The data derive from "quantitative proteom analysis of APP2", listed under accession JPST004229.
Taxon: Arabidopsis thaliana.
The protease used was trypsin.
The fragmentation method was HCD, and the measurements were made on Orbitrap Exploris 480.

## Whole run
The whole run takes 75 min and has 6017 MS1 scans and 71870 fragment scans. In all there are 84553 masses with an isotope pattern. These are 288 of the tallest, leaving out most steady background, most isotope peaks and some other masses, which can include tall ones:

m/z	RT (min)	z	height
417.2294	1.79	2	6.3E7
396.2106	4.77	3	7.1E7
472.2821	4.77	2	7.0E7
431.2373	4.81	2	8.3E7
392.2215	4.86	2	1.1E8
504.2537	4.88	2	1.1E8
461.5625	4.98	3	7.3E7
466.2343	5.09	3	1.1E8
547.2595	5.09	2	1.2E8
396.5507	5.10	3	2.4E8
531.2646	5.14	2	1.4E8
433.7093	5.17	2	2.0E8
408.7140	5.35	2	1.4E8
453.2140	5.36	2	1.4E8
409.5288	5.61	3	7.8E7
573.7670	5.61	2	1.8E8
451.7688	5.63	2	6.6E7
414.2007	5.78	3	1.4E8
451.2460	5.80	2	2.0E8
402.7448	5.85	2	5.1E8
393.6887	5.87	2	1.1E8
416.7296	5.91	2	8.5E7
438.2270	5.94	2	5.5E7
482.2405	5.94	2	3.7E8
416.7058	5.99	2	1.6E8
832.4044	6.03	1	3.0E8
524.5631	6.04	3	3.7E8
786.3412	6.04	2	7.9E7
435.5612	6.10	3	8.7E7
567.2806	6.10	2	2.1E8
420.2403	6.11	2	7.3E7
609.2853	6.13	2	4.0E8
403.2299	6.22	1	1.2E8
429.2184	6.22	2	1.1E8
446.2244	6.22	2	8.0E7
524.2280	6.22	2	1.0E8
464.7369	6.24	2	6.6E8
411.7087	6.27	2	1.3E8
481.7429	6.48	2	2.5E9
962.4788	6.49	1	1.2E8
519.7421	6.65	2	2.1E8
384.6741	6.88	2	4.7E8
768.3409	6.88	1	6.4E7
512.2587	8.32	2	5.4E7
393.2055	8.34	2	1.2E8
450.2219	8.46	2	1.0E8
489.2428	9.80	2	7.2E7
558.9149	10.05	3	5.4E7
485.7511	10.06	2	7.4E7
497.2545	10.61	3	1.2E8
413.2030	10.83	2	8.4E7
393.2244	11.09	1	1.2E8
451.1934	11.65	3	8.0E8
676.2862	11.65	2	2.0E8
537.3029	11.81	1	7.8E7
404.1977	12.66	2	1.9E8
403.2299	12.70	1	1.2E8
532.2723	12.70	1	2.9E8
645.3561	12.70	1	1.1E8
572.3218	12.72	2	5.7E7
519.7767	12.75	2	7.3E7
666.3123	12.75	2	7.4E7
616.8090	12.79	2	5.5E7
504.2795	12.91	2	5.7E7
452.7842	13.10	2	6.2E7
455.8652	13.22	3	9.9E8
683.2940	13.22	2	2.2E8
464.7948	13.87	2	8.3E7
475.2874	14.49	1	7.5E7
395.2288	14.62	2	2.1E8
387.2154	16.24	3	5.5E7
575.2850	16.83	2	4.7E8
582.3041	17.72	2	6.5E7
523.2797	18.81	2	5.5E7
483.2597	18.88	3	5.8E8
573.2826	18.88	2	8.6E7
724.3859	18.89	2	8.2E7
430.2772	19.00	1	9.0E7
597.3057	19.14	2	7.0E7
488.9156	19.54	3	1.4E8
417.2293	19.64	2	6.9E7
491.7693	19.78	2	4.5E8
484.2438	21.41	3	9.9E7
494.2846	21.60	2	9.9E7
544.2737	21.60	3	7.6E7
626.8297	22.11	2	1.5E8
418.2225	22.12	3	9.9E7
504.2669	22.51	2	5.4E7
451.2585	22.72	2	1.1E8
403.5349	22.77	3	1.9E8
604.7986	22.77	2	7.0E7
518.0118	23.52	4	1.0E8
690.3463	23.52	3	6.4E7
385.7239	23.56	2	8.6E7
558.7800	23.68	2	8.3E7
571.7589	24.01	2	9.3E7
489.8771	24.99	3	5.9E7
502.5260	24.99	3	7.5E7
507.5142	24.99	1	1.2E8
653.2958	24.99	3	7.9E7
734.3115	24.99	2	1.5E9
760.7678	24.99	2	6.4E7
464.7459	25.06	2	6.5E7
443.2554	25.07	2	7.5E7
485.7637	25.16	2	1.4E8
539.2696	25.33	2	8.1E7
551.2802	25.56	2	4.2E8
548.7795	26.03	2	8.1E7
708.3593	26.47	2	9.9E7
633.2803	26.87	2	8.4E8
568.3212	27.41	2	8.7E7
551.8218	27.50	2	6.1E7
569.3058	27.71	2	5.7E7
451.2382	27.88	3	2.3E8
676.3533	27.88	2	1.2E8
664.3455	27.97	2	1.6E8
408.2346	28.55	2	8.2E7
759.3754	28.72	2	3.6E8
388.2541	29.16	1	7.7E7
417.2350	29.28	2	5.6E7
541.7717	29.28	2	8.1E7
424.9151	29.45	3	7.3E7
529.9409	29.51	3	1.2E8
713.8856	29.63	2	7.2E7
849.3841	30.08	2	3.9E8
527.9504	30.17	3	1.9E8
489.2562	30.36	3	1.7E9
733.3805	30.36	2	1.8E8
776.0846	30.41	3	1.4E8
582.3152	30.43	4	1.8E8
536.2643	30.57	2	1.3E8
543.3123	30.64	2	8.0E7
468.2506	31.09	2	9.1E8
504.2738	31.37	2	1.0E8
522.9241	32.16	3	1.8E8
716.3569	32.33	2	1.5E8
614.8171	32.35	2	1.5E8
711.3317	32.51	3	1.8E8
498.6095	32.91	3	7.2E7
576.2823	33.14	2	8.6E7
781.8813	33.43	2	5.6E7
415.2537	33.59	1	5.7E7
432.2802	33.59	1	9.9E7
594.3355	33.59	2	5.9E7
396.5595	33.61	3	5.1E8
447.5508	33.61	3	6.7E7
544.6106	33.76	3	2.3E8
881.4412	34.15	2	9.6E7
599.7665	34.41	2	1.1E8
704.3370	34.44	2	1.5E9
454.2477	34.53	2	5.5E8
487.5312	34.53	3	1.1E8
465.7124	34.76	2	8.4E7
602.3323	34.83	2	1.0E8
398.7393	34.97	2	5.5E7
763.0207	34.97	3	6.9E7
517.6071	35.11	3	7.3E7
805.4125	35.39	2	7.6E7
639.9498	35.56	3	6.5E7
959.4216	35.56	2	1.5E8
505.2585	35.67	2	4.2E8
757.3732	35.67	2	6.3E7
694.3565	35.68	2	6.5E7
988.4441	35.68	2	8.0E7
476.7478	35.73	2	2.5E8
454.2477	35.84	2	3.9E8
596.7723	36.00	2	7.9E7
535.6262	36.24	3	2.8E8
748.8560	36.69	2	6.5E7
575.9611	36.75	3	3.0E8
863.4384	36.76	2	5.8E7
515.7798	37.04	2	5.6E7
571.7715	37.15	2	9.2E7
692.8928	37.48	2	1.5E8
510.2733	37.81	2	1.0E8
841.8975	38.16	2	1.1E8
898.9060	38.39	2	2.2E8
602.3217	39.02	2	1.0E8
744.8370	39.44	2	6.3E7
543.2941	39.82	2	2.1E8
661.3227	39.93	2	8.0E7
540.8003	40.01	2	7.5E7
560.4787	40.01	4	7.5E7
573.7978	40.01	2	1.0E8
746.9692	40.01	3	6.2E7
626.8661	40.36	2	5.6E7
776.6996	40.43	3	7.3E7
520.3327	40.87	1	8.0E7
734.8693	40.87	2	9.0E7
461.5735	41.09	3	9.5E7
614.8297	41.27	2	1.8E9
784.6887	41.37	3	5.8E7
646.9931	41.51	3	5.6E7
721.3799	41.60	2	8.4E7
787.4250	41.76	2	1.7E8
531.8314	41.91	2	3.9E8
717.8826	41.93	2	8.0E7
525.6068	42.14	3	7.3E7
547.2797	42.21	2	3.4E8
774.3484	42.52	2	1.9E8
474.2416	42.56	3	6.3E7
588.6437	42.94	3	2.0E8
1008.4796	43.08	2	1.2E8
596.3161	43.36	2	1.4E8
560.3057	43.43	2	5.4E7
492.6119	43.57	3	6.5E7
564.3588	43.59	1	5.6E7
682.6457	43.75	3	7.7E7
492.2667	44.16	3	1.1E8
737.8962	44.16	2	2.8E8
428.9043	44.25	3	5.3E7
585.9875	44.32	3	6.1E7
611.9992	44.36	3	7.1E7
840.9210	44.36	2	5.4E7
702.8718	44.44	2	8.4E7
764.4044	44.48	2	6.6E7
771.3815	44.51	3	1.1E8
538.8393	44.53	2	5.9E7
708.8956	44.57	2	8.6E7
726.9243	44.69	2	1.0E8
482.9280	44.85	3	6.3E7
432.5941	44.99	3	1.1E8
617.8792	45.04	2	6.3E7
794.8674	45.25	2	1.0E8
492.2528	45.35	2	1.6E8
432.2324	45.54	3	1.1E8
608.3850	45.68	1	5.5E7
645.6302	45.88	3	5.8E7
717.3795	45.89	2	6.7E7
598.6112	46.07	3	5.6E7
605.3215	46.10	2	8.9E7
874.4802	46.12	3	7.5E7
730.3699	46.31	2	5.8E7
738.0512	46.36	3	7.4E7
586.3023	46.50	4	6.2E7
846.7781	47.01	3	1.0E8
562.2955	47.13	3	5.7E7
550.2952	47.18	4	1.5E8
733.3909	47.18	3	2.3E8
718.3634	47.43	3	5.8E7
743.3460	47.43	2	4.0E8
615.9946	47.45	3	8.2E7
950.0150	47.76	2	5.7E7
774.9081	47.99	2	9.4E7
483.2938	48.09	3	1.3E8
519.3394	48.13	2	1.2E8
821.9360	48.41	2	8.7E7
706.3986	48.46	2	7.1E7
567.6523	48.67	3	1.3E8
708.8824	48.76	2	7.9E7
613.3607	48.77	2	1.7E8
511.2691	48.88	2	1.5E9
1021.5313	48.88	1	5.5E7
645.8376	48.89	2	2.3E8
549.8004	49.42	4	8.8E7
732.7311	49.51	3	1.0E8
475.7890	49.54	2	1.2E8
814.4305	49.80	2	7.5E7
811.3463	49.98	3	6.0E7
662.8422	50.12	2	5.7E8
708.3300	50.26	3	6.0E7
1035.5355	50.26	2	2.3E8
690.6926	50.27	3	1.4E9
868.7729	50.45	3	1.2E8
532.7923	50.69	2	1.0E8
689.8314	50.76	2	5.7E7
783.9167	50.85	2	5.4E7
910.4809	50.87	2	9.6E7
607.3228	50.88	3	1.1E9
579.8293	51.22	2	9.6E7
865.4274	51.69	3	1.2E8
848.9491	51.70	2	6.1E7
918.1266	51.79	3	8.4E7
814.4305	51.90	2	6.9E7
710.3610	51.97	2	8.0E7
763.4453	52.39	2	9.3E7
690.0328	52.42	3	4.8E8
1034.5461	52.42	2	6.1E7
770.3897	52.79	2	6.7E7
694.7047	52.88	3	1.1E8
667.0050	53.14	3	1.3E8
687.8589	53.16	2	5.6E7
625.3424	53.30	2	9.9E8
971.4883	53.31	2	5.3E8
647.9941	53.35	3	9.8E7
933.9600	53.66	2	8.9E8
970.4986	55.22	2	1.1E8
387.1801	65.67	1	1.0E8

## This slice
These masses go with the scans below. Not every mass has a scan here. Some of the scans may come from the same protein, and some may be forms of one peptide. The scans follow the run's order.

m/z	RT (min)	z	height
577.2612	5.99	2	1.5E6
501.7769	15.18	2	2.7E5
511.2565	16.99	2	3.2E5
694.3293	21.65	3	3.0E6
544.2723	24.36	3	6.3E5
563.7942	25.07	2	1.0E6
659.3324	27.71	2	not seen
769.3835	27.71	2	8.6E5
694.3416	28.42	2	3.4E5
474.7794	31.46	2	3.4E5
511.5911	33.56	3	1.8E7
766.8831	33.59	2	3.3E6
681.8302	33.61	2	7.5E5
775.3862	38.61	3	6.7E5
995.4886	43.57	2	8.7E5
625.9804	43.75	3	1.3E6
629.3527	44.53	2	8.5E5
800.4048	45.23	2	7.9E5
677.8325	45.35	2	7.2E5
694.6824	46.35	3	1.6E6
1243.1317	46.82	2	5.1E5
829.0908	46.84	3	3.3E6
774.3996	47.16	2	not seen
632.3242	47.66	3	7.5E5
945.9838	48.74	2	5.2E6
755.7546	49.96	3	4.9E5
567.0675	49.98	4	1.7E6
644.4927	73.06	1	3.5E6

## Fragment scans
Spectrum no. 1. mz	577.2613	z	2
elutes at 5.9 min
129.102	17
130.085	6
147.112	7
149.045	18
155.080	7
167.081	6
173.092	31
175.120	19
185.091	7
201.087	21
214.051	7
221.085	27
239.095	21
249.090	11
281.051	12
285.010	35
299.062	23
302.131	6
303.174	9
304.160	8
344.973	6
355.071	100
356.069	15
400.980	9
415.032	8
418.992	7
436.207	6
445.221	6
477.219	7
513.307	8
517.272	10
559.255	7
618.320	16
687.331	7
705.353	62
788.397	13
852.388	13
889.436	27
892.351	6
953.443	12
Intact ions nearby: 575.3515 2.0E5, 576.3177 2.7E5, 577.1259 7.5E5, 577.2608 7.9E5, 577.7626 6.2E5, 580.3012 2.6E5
Proposed sequence: AETM[+15.9949]STNVER [99%]
Source protein: Protein HLB1 (HLB1, Q9FHY8)
Peak labels:
y1	175.120
y2	304.160
y4	517.272
y5	618.320
y6	705.353
y7	852.388
y8	953.443
y8++	477.219
b2	201.087
b3	302.131
y6-H2O	687.331
y8-CH4SO	889.436
y8-CH4SO++	445.221
a2	173.092

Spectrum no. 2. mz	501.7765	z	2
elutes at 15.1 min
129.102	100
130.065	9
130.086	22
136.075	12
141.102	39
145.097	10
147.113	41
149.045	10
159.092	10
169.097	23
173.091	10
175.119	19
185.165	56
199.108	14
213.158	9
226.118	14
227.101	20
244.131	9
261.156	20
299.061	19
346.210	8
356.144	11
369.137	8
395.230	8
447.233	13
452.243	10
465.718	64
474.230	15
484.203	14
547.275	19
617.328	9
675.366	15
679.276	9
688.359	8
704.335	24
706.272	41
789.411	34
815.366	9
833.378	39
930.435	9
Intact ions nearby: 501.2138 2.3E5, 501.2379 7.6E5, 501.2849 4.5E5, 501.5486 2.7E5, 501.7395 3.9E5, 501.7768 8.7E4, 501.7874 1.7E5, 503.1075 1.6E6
Proposed sequence: VDLKAEAEK [90%]
Source protein: Small ribosomal subunit protein RACK1z (RACK1A, O24456) (or a close relative)
Peak labels:
y1	147.113
y5	547.275
y6	675.366
y8++	452.243
y1-H2O	129.102
y1-NH3	130.086
Apparently also in the isolation window: APEEQWNK, charge 2, m/z 501.24; its peaks: b2 169.097, y2 261.156, y3 447.233, y5 704.335, y6 833.378, y7 930.435

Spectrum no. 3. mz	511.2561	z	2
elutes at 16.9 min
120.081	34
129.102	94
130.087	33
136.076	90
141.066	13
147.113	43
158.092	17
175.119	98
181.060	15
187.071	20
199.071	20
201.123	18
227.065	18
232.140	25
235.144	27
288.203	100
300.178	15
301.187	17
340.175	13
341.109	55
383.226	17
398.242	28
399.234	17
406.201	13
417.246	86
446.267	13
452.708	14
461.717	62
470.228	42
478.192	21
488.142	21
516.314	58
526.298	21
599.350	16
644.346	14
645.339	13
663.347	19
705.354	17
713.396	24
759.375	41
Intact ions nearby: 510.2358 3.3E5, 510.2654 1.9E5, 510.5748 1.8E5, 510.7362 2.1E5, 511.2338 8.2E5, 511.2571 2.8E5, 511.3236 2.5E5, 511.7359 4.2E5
Proposed sequence: YVDIQNNR [70%]
Source protein: Uncharacterized protein T1E4.10 (T1E4.10, Q9FW49), if the peptide is right
Peak labels:
y1	175.119
y5	644.346
y6	759.375
y1-NH3	158.092
a2	235.144
Imm-Y	136.076

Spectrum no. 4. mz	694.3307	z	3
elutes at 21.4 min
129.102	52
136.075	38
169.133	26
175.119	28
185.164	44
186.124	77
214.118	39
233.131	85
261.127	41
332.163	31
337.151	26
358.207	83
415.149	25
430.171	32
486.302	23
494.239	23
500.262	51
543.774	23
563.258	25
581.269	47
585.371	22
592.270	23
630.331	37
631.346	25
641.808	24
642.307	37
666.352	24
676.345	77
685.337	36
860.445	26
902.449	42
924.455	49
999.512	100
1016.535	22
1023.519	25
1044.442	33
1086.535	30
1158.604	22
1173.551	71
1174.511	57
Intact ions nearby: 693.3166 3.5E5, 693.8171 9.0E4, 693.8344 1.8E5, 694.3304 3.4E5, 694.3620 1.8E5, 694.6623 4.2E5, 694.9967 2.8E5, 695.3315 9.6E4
Proposed sequence: M[+15.9949]LAETSATSSSPSDDVKPGGK [90%]
Source protein: Dihydroorotate dehydrogenase (quinone), mitochondrial (PYRD, P32746)
Peak labels:
y4	358.207
y5	486.302
y6	585.371
y9	902.449
y10	999.512
y10++	500.262
y11	1086.535
y11++	543.774
b2	261.127
b3	332.163
y1-H2O	129.102
y2-H2O	186.124
a2	233.131
internal PSDDVK	642.307

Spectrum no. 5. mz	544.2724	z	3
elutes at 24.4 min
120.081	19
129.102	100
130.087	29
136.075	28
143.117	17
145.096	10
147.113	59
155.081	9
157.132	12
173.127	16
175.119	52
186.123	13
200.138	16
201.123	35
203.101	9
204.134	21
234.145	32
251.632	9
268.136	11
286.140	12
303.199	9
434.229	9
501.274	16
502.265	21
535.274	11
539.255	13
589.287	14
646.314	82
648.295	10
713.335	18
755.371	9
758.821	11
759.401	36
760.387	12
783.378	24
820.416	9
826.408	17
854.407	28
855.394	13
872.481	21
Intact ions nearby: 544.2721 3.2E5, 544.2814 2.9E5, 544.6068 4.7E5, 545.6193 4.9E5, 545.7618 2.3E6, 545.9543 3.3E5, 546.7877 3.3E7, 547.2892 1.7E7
Proposed sequence: DKDGNTQILGSPTER [90%]
Source protein: Calcium-transporting ATPase 4, plasma membrane-type (ACA4, O22218)
Peak labels:
y1	175.119
y4	502.265
y4++	251.632
y5	589.287
y6	646.314
y7	759.401
y8	872.481
y5-H2O++	286.140
b8-H2O	854.407
b8-NH3	855.394

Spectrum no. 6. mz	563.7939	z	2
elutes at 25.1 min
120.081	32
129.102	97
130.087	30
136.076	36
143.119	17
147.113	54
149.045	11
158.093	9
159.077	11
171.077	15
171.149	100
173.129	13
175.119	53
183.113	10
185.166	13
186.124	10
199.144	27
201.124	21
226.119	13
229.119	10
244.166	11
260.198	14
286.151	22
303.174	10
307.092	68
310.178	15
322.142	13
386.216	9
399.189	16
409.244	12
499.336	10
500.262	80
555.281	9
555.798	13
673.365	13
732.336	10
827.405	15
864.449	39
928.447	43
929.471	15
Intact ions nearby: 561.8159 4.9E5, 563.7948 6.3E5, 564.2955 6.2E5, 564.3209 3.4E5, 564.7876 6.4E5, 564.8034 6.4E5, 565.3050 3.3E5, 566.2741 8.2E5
Proposed sequence: VVTGM[+15.9949]DVVYK [99%]
Source protein: Peptidyl-prolyl cis-trans isomerase CYP20-1 (CYP20-1, Q9SP02)
Peak labels:
y1	147.113
y2	310.178
y3	409.244
y7	827.405
y8	928.447
b2	199.144
y1-H2O	129.102
y1-NH3	130.087
y8-CH4SO	864.449
a2	171.149
prec-NH3++	555.281
Imm-Y	136.076

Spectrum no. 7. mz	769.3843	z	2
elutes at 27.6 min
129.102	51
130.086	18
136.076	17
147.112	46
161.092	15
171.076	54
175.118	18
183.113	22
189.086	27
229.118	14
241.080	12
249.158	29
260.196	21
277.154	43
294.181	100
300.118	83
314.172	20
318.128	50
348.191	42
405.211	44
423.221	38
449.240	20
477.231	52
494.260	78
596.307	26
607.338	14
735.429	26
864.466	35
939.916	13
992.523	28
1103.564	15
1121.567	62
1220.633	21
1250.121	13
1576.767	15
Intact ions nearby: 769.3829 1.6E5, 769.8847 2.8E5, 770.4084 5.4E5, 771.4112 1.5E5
Proposed sequence: STEVEQESTTSVLK [99%]
Source protein: Protein HLB1 (HLB1, Q9FHY8)
Peak labels:
y1	147.112
y2	260.196
y7	735.429
y8	864.466
y9	992.523
y10	1121.567
y11	1220.633
b2	189.086
b3	318.128
y1-H2O	129.102
y1-NH3	130.086
y10-H2O	1103.564
b2-H2O	171.076
b3-H2O	300.118
a2	161.092
internal EV	229.118

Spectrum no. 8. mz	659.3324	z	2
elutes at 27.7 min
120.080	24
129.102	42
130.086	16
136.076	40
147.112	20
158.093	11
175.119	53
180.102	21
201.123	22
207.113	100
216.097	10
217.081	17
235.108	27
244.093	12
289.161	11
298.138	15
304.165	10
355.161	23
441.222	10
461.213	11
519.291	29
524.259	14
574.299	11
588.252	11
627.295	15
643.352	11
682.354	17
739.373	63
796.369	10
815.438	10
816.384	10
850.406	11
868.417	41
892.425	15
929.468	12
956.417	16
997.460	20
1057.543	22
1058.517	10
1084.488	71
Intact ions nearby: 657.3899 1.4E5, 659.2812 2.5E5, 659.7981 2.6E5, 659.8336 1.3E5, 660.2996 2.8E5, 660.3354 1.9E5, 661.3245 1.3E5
Proposed sequence: LM[+15.9949]QNLQLGDNR [99%]
Source protein: Uncharacterized protein T1E4.10 (T1E4.10, Q9FW49)
Peak labels:
y1	175.119
y2	289.161
y4	461.213
y5	574.299
y7	815.438
y8	929.468
y9	1057.543
y1-NH3	158.093
Apparently also in the isolation window: SFSEEGYGSVTR, charge 2, m/z 659.80; its peaks: b2 235.108, y5 519.291, y6 682.354, y7 739.373, y8 868.417, y9 997.460, y10 1084.488

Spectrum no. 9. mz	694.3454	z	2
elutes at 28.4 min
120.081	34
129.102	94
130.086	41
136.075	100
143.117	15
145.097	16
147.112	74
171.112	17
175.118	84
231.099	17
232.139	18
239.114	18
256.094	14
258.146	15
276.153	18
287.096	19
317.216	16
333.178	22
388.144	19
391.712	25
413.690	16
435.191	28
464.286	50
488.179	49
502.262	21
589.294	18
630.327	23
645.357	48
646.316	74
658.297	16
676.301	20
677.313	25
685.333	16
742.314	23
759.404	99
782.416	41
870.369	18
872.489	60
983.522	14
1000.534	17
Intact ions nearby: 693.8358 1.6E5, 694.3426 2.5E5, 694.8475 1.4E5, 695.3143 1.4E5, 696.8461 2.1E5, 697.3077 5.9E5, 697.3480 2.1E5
Relative to scan 5, the neutral mass is about 243.12 Da lighter. The peaks in common include that scan's y1, y4, y5, y6, y7 and y8.
Proposed sequence: DGNTQILGSPTER [99%]
Source protein: Calcium-transporting ATPase 4, plasma membrane-type (ACA4, O22218)
Peak labels:
y1	175.118
y4	502.262
y5	589.294
y6	646.316
y7	759.404
y8	872.489
y9	1000.534
b3	287.096
b4	388.144
y9-NH3	983.522
prec-H2O++	685.333
internal LGS	258.146

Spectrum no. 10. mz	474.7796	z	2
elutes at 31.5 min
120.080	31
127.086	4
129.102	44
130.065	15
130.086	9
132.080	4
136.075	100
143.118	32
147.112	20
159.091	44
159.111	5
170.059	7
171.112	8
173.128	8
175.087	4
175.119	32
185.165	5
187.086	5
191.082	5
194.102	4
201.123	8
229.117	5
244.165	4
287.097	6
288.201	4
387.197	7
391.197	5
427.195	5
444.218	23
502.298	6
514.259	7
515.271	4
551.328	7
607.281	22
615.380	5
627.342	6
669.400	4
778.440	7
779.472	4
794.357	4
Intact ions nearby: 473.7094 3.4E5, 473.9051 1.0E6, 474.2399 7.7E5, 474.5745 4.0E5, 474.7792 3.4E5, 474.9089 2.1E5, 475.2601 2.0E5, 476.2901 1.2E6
Proposed sequence: AVYINIQK [98%]
Source protein: Calcium-transporting ATPase 4, plasma membrane-type (ACA4, O22218) (or a close relative)
Peak labels:
y1	147.112
y4	502.298
y5	615.380
y6	778.440
b2	171.112
y1-H2O	129.102
y1-NH3	130.086
a2	143.118
internal YIN	391.197
Imm-Y	136.075

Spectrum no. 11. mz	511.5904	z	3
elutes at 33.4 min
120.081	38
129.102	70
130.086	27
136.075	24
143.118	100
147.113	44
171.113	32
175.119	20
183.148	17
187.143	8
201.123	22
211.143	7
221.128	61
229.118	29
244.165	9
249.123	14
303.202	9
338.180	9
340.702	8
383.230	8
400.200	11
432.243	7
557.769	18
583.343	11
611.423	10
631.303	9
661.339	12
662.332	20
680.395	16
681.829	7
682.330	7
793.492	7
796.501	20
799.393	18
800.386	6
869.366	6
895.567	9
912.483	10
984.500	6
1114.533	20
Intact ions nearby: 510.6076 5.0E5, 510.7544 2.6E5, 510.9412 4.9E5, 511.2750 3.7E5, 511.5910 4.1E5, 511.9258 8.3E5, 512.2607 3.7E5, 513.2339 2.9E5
Proposed sequence: AVTFSDLHTEEGVK [99%]
Source protein: Elongation factor 1-beta 2 (At5g19510, Q9SCX3)
Peak labels:
y1	147.113
y3	303.202
y4	432.243
y6	662.332
y7	799.393
y7++	400.200
y8	912.483
y10	1114.533
y10++	557.769
y11++	631.303
y12++	681.829
b2	171.113
y1-H2O	129.102
y1-NH3	130.086
a2	143.118
a3	244.165
internal VT	201.123
internal TF-CO	221.128
internal DL	229.118
internal TF	249.123
Imm-F	120.081
y12++ iso1	682.330

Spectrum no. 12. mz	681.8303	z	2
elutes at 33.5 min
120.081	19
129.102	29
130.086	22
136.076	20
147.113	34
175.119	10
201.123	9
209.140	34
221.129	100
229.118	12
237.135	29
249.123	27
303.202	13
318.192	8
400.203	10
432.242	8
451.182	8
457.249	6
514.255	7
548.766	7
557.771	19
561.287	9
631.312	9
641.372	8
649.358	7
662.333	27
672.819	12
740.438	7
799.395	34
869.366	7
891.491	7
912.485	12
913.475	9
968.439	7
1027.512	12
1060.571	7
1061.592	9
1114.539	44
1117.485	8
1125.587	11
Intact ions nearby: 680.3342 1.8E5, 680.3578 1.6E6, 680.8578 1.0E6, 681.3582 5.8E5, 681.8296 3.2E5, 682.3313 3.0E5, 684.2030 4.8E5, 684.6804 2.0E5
Compared with scan 11, the neutral mass is about 170.10 Da lighter. Recurring here: that scan's y4, y6, y7, y7++, y8, y10, y10++ and y11++.
Proposed sequence: TFSDLHTEEGVK [99%]
Source protein: Elongation factor 1-beta 2 (At5g19510, Q9SCX3)
Peak labels:
y1	147.113
y3	303.202
y4	432.242
y5	561.287
y6	662.333
y7	799.395
y7++	400.203
y8	912.485
y9	1027.512
y9++	514.255
y10	1114.539
y10++	557.771
y11++	631.312
b2	249.123
b4	451.182
b10	1117.485
y1-H2O	129.102
y1-NH3	130.086
y10-H2O++	548.766
a2	221.129
prec-H2O++	672.819
internal DL-CO	201.123
internal DL	229.118
Imm-F	120.081

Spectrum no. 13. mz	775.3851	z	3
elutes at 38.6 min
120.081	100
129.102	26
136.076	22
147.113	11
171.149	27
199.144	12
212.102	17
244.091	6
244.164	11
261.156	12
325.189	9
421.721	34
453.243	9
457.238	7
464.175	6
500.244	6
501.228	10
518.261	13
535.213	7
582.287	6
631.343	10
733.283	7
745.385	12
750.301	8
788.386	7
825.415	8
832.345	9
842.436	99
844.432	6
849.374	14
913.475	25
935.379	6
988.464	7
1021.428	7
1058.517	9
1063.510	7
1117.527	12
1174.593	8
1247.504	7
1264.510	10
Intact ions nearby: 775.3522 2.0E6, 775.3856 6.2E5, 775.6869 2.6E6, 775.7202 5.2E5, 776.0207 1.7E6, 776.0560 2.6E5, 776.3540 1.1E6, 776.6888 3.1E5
Proposed sequence: VVTGM[+15.9949]DVVYKVEAEGNQSGTPK [90%]
Source protein: Peptidyl-prolyl cis-trans isomerase CYP20-1 (CYP20-1, Q9SP02)
Peak labels:
y1	147.113
y2	244.164
y8	788.386
y10	988.464
y11	1117.527
y20++	1063.510
b2	199.144
y1-H2O	129.102
y16-H2O++	844.432
a2	171.149
Imm-Y	136.076
Apparently also in the isolation window: YGQDATNVGDEGGFAPNIQENK, charge 3, m/z 775.35; its peaks: y2 261.156, b4 464.175, b5 535.213, y5 631.343, y6 745.385, b7 750.301, y7 842.436, b8 849.374, y8 913.475, b10 1021.428, b13 1264.510

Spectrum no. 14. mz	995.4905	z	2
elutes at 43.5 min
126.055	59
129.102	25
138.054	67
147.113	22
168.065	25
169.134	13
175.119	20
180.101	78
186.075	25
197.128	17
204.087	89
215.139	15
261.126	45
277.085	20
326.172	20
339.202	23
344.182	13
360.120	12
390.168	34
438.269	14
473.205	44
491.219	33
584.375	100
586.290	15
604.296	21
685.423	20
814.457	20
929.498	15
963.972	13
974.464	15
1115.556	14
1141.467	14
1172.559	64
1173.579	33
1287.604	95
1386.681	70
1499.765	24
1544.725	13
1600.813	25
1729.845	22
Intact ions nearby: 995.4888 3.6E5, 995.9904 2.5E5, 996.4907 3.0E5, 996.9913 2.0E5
Proposed sequence: LM[+15.9949]ETLVDGGEDETPLQVK [99%]
Source protein: Calcium-transporting ATPase 4, plasma membrane-type (ACA4, O22218)
Peak labels:
y1	147.113
y5	584.375
y6	685.423
y7	814.457
y8	929.498
y10	1115.556
y11	1172.559
y12	1287.604
y13	1386.681
y14	1499.765
y15	1600.813
y16	1729.845
b2	261.126
b3	390.168
b4	491.219
b5	604.296
y1-H2O	129.102
b2-CH4SO	197.128
b3-CH4SO	326.172
b4-H2O	473.205
b5-H2O	586.290
internal TL	215.139
internal M[+15.9949]E	277.085
internal PLQ	339.202
internal ETL	344.182
internal PLQV	438.269

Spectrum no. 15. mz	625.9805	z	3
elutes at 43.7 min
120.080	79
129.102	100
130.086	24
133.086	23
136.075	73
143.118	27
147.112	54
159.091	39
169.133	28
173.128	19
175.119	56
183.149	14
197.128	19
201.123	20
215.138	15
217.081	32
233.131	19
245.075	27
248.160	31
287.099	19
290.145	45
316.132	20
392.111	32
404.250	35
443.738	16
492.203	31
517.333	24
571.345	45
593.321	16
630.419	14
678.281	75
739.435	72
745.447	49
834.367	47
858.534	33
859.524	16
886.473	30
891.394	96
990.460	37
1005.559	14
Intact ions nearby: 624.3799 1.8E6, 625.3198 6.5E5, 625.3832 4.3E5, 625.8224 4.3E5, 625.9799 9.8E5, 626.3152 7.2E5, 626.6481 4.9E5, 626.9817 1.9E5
Proposed sequence: KLESLPAM[+15.9949]VGGVWSDDR [99%]
Source protein: Importin subunit alpha-2 (IMPA2, F4JL11)
Peak labels:
y1	175.119
y2	290.145
y4	492.203
y5	678.281
y7	834.367
y8	891.394
y9	990.460
b5	571.345
b7	739.435
b8	886.473
b8++	443.738
internal SL-CO	173.128
internal SL	201.123
internal ES	217.081
internal PAM[+15.9949]	316.132
Imm-W	159.091

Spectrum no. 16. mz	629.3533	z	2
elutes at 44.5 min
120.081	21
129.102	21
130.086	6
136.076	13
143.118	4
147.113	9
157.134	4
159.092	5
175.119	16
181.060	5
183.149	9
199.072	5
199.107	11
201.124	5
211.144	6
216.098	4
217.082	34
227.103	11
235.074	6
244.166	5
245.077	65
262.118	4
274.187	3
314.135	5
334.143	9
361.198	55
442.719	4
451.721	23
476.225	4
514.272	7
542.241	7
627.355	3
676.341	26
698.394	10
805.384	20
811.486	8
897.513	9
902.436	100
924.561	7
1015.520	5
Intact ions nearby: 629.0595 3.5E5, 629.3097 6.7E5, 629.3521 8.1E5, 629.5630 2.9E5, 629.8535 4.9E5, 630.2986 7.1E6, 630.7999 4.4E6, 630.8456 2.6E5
Proposed sequence: M[+15.9949]SVLIALPGGGAR [90%]
Source protein: Calcium-transporting ATPase 4, plasma membrane-type (ACA4, O22218)
Peak labels:
y1	175.119
y6	514.272
y7	627.355
y8	698.394
y10	924.561
b2	235.074
b3	334.143

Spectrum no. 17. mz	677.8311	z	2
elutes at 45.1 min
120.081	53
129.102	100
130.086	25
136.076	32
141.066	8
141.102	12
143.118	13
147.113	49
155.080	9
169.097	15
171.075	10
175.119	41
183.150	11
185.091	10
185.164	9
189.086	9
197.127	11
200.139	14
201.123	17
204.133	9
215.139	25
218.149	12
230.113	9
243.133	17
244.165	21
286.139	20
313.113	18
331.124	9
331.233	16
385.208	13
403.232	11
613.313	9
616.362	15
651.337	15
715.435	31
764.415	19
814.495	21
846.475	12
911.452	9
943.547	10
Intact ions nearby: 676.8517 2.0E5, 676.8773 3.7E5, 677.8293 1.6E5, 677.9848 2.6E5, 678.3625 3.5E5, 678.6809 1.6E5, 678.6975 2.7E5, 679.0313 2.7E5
Proposed sequence: ESNLM[+15.9949]LEEFVK [99%]
Source protein: Sirohydrochlorin ferrochelatase, chloroplastic (SIRB, Q84JH7)
Peak labels:
y1	147.113
y5	651.337
y6	764.415
y7	911.452
y10++	613.313
b3	331.124
y1-H2O	129.102
y1-NH3	130.086
b3-H2O	313.113
a2	189.086
Imm-F	120.081
Apparently also in the isolation window: TKDLGGTSTTQEVVDAVIAK, charge 3, m/z 678.36; its peaks: y2 218.149, y3 331.233, y6 616.362, y7 715.435, y9 943.547

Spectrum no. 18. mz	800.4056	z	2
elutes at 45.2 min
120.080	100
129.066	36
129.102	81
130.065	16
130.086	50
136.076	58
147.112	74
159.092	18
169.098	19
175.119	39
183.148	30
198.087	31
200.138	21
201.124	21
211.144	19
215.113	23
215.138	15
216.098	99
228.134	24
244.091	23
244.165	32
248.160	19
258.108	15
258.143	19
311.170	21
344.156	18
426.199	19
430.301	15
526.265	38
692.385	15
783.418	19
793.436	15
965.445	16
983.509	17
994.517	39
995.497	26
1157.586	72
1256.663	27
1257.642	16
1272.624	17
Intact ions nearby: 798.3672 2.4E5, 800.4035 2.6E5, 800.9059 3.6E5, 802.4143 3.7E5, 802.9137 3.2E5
Proposed sequence: GASQVYSNTFDAIVK [99%]
Source protein: Protein MITOFERRINLIKE 1, chloroplastic (MFL1, Q9FHX2)
Peak labels:
y1	147.112
y4	430.301
y7	793.436
y9	994.517
y10	1157.586
y11	1256.663
b2	129.066
b3	216.098
b4	344.156
y1-H2O	129.102
y1-NH3	130.086
b3-H2O	198.087
b5-NH3	426.199
internal QV-CO	200.138
internal QV	228.134
Imm-F	120.080
Imm-Y	136.076

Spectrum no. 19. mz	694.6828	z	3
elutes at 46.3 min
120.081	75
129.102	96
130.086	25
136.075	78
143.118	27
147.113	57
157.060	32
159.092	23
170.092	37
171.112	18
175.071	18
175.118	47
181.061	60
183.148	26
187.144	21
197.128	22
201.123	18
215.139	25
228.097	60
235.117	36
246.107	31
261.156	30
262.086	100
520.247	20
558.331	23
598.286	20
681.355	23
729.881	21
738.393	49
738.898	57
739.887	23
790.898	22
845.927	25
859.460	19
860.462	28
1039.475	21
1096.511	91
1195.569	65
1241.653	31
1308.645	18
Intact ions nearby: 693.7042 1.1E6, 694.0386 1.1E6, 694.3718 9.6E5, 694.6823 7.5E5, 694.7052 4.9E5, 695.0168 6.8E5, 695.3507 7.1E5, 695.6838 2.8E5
Proposed sequence: NM[+15.9949]LQTGLIVGGWDKYEGGK [99%]
Source protein: Proteasome subunit beta type-6 (PBA1, Q8LD27)
Peak labels:
y1	147.113
y3	261.156
y6	681.355
y9	1039.475
y9++	520.247
y10	1096.511
y11	1195.569
y11++	598.286
y12	1308.645
y14++	739.887
b2	262.086
y1-H2O	129.102
y1-NH3	130.086
y16-NH3++	845.927
internal GL-CO	143.118
internal GL	171.112
Imm-Y	136.075
Imm-W	159.092

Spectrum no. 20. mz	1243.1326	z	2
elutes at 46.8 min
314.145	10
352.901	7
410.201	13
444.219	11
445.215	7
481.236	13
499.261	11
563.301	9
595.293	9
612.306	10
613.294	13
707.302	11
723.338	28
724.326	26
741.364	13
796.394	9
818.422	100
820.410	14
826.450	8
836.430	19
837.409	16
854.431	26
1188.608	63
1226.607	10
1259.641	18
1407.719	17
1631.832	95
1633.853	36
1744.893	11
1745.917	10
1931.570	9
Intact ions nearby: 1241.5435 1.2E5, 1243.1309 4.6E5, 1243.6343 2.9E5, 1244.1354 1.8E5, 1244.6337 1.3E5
Proposed sequence: EGLQANQLPQFAPSSVPASSTVEK [90%]
Source protein: a variant or close relative of Importin subunit alpha-2 (IMPA2, F4JL11)
Peak labels:
y5	563.301
y8	818.422
y12	1188.608
y13	1259.641
y16	1631.832
y17	1744.893
b6	613.294
b8	854.431
b11	1226.607
b4-H2O	410.201
b5-H2O	481.236
b6-H2O	595.293
b7-H2O	723.338
b7-NH3	724.326
b8-H2O	836.430
b8-NH3	837.409
internal QAN	314.145
internal PQFA	444.219

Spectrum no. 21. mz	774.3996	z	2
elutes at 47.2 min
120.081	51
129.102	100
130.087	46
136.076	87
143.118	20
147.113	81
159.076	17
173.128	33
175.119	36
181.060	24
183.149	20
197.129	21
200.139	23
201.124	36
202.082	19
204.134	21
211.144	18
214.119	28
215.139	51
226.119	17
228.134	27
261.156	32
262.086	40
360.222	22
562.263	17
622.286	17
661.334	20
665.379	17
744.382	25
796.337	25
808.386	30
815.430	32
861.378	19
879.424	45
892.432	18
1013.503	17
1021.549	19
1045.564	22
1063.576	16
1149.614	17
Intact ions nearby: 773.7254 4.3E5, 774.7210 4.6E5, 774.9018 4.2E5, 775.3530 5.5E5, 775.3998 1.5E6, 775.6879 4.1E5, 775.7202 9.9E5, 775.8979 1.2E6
Compared with scan 19, this peptide measures about 534.24 Da lighter. Recurring here: that scan's b2 and y1. Shifted by that mass: that scan's y10 to 562.263 (y5 here), y11 to 661.334 (y6 here).
Proposed sequence: NM[+15.9949]LQTGLIVGGWDK [90%]
Source protein: Proteasome subunit beta type-6 (PBA1, Q8LD27)
Peak labels:
y1	147.113
y5	562.263
y6	661.334
y10	1045.564
b2	262.086
y1-H2O	129.102
y1-NH3	130.087
Apparently also in the isolation window: LNDNKPPFSISNIASVM[+15.9949]DVGGK, charge 3, m/z 773.73; its peaks: y2 204.134, b2 228.134, y3 261.156, y4 360.222, y6 622.286, y8 808.386, y9 879.424, b9 1013.503

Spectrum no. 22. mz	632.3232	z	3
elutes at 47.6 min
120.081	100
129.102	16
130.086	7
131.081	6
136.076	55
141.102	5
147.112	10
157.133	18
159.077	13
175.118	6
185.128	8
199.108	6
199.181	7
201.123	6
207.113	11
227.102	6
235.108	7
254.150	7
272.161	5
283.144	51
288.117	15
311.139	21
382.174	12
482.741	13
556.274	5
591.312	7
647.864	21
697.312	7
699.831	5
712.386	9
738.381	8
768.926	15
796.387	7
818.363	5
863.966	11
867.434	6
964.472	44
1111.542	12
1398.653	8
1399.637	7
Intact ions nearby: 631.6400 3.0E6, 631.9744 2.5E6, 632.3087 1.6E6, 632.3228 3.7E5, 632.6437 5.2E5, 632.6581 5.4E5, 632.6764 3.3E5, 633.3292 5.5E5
Proposed sequence: FSPNTLQPTIVSASW[+3.9949]DK [35%]
Source protein: Small ribosomal subunit protein RACK1z (RACK1A, O24456), if the peptide is right
Peak labels:
y1	147.112
y6	697.312
y7	796.387
b2	235.108
y1-H2O	129.102
y1-NH3	130.086
b8-H2O	867.434
a2	207.113
Imm-F	120.081

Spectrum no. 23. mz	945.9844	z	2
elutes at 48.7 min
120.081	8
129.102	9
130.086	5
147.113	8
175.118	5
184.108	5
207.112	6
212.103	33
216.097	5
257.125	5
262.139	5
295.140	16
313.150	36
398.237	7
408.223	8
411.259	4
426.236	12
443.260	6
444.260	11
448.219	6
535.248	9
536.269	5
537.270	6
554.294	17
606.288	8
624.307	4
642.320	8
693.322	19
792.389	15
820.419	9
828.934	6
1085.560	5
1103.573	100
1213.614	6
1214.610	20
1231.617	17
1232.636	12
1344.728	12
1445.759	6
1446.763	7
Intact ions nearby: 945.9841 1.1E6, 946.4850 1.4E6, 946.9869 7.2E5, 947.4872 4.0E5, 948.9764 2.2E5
Proposed sequence: FSPNTLQPTIVSASWDK [99%]
Source protein: Small ribosomal subunit protein RACK1z (RACK1A, O24456)
Peak labels:
y1	147.113
y2	262.139
y3	448.219
y4	535.248
y5	606.288
y6	693.322
y7	792.389
y10	1103.573
y12	1344.728
y13	1445.759
y15++	828.934
y1-H2O	129.102
y1-NH3	130.086
y10-H2O	1085.560
y11-H2O	1213.614
y11-NH3	1214.610
y15-NH3++	820.419
b6-H2O	642.320
a2	207.112
internal PN-CO	184.108
internal PN	212.103
internal NT	216.097
internal PNT-H2O	295.140
internal PNT	313.150
internal PTIV	411.259
internal PNTL	426.236
internal PNTLQ	554.294
Imm-F	120.081
y13 iso1	1446.763

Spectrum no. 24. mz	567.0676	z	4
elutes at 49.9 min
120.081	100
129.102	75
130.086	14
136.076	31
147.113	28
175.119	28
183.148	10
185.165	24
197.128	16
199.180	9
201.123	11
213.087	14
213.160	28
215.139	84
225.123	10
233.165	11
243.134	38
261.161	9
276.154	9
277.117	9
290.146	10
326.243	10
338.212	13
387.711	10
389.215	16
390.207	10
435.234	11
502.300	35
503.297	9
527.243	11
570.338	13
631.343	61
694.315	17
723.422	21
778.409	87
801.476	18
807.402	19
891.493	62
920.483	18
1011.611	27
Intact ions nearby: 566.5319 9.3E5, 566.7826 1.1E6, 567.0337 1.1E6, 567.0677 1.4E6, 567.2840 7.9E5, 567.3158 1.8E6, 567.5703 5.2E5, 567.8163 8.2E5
Proposed sequence: QSITDKFPTVHPLAIDLIEK [90%]
Source protein: Mitogen-activated protein kinase 6 (MPK6, Q39026)
Peak labels:
y1	147.113
y2	276.154
y7	801.476
y9	1011.611
y13++	723.422
y1-H2O	129.102
y1-NH3	130.086
b5-H2O	527.243
internal PTVH	435.234
Imm-F	120.081
Apparently also in the isolation window: EILFEIVDR, charge 2, m/z 567.31; its peaks: y1 175.119, b2 243.134, y2 290.146, y3 389.215, y4 502.300, y5 631.343, y6 778.409, y7 891.493

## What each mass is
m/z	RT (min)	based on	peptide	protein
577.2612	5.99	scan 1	AETM[+15.9949]STNVER	HLB1
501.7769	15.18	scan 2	VDLKAEAEK	RACK1A (or a close relative)
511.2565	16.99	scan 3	YVDIQNNR (uncertain)	T1E4.10, if the peptide is right
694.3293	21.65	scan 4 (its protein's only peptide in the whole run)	M[+15.9949]LAETSATSSSPSDDVKPGGK	PYRD (rests on one peptide)
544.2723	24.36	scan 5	DKDGNTQILGSPTER	ACA4
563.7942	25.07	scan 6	VVTGM[+15.9949]DVVYK	CYP20-1
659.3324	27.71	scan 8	LM[+15.9949]QNLQLGDNR	T1E4.10
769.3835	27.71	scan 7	STEVEQESTTSVLK	HLB1
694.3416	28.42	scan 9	DGNTQILGSPTER	ACA4
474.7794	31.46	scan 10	AVYINIQK	ACA4 (or a close relative)
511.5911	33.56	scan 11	AVTFSDLHTEEGVK	At5g19510
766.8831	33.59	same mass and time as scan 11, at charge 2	AVTFSDLHTEEGVK	At5g19510
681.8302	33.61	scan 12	TFSDLHTEEGVK	At5g19510
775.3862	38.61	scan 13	VVTGM[+15.9949]DVVYKVEAEGNQSGTPK	CYP20-1
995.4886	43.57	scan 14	LM[+15.9949]ETLVDGGEDETPLQVK	ACA4
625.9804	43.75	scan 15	KLESLPAM[+15.9949]VGGVWSDDR	IMPA2
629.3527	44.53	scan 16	M[+15.9949]SVLIALPGGGAR	ACA4
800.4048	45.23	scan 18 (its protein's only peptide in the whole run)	GASQVYSNTFDAIVK	MFL1 (rests on one peptide)
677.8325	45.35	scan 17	ESNLM[+15.9949]LEEFVK	SIRB
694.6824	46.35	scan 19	NM[+15.9949]LQTGLIVGGWDKYEGGK	PBA1
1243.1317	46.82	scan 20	EGLQANQLPQFAPSSVPASSTVEK	a variant or close relative of IMPA2
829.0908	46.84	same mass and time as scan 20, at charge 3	EGLQANQLPQFAPSSVPASSTVEK	a variant or close relative of IMPA2
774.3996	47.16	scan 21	NM[+15.9949]LQTGLIVGGWDK	PBA1
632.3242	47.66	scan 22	FSPNTLQPTIVSASW[+3.9949]DK (only a guess)	RACK1A, if the peptide is right
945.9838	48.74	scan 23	FSPNTLQPTIVSASWDK	RACK1A
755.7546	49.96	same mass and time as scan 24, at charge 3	QSITDKFPTVHPLAIDLIEK	MPK6
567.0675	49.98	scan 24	QSITDKFPTVHPLAIDLIEK	MPK6
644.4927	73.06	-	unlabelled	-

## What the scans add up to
- Scans 1 and 7: 2 peptides of Protein HLB1 (HLB1, Q9FHY8). These scans cover residues 123-136 and 482-491 of its 565 residues.
- Scans 2 and 23: 2 peptides of Small ribosomal subunit protein RACK1z (RACK1A, O24456). These scans cover residues 158-174 and 274-282 of its 327 residues. 1 of the peptides could also come from a close relative. Scan 22 may belong here too.
- Scans 5, 9, 10, 14 and 16: 5 peptides of Calcium-transporting ATPase 4, plasma membrane-type (ACA4, O22218). These scans cover residues 327-344, 510-524, 559-571 and 799-806 of its 1030 residues. 1 of the peptides could also come from a close relative.
- Scans 6 and 13: 2 peptides of Peptidyl-prolyl cis-trans isomerase CYP20-1 (CYP20-1, Q9SP02). These scans cover residues 170-191 of its 204 residues.
- Scans 11 and 12: 2 peptides of Elongation factor 1-beta 2 (At5g19510, Q9SCX3). These scans cover residues 2-15 of its 224 residues.
- Scans 15 and 20: 2 peptides of Importin subunit alpha-2 (IMPA2, F4JL11) or of its close relatives.
- Scans 19 and 21: 2 peptides of Proteasome subunit beta type-6 (PBA1, Q8LD27). These scans cover residues 104-122 of its 233 residues.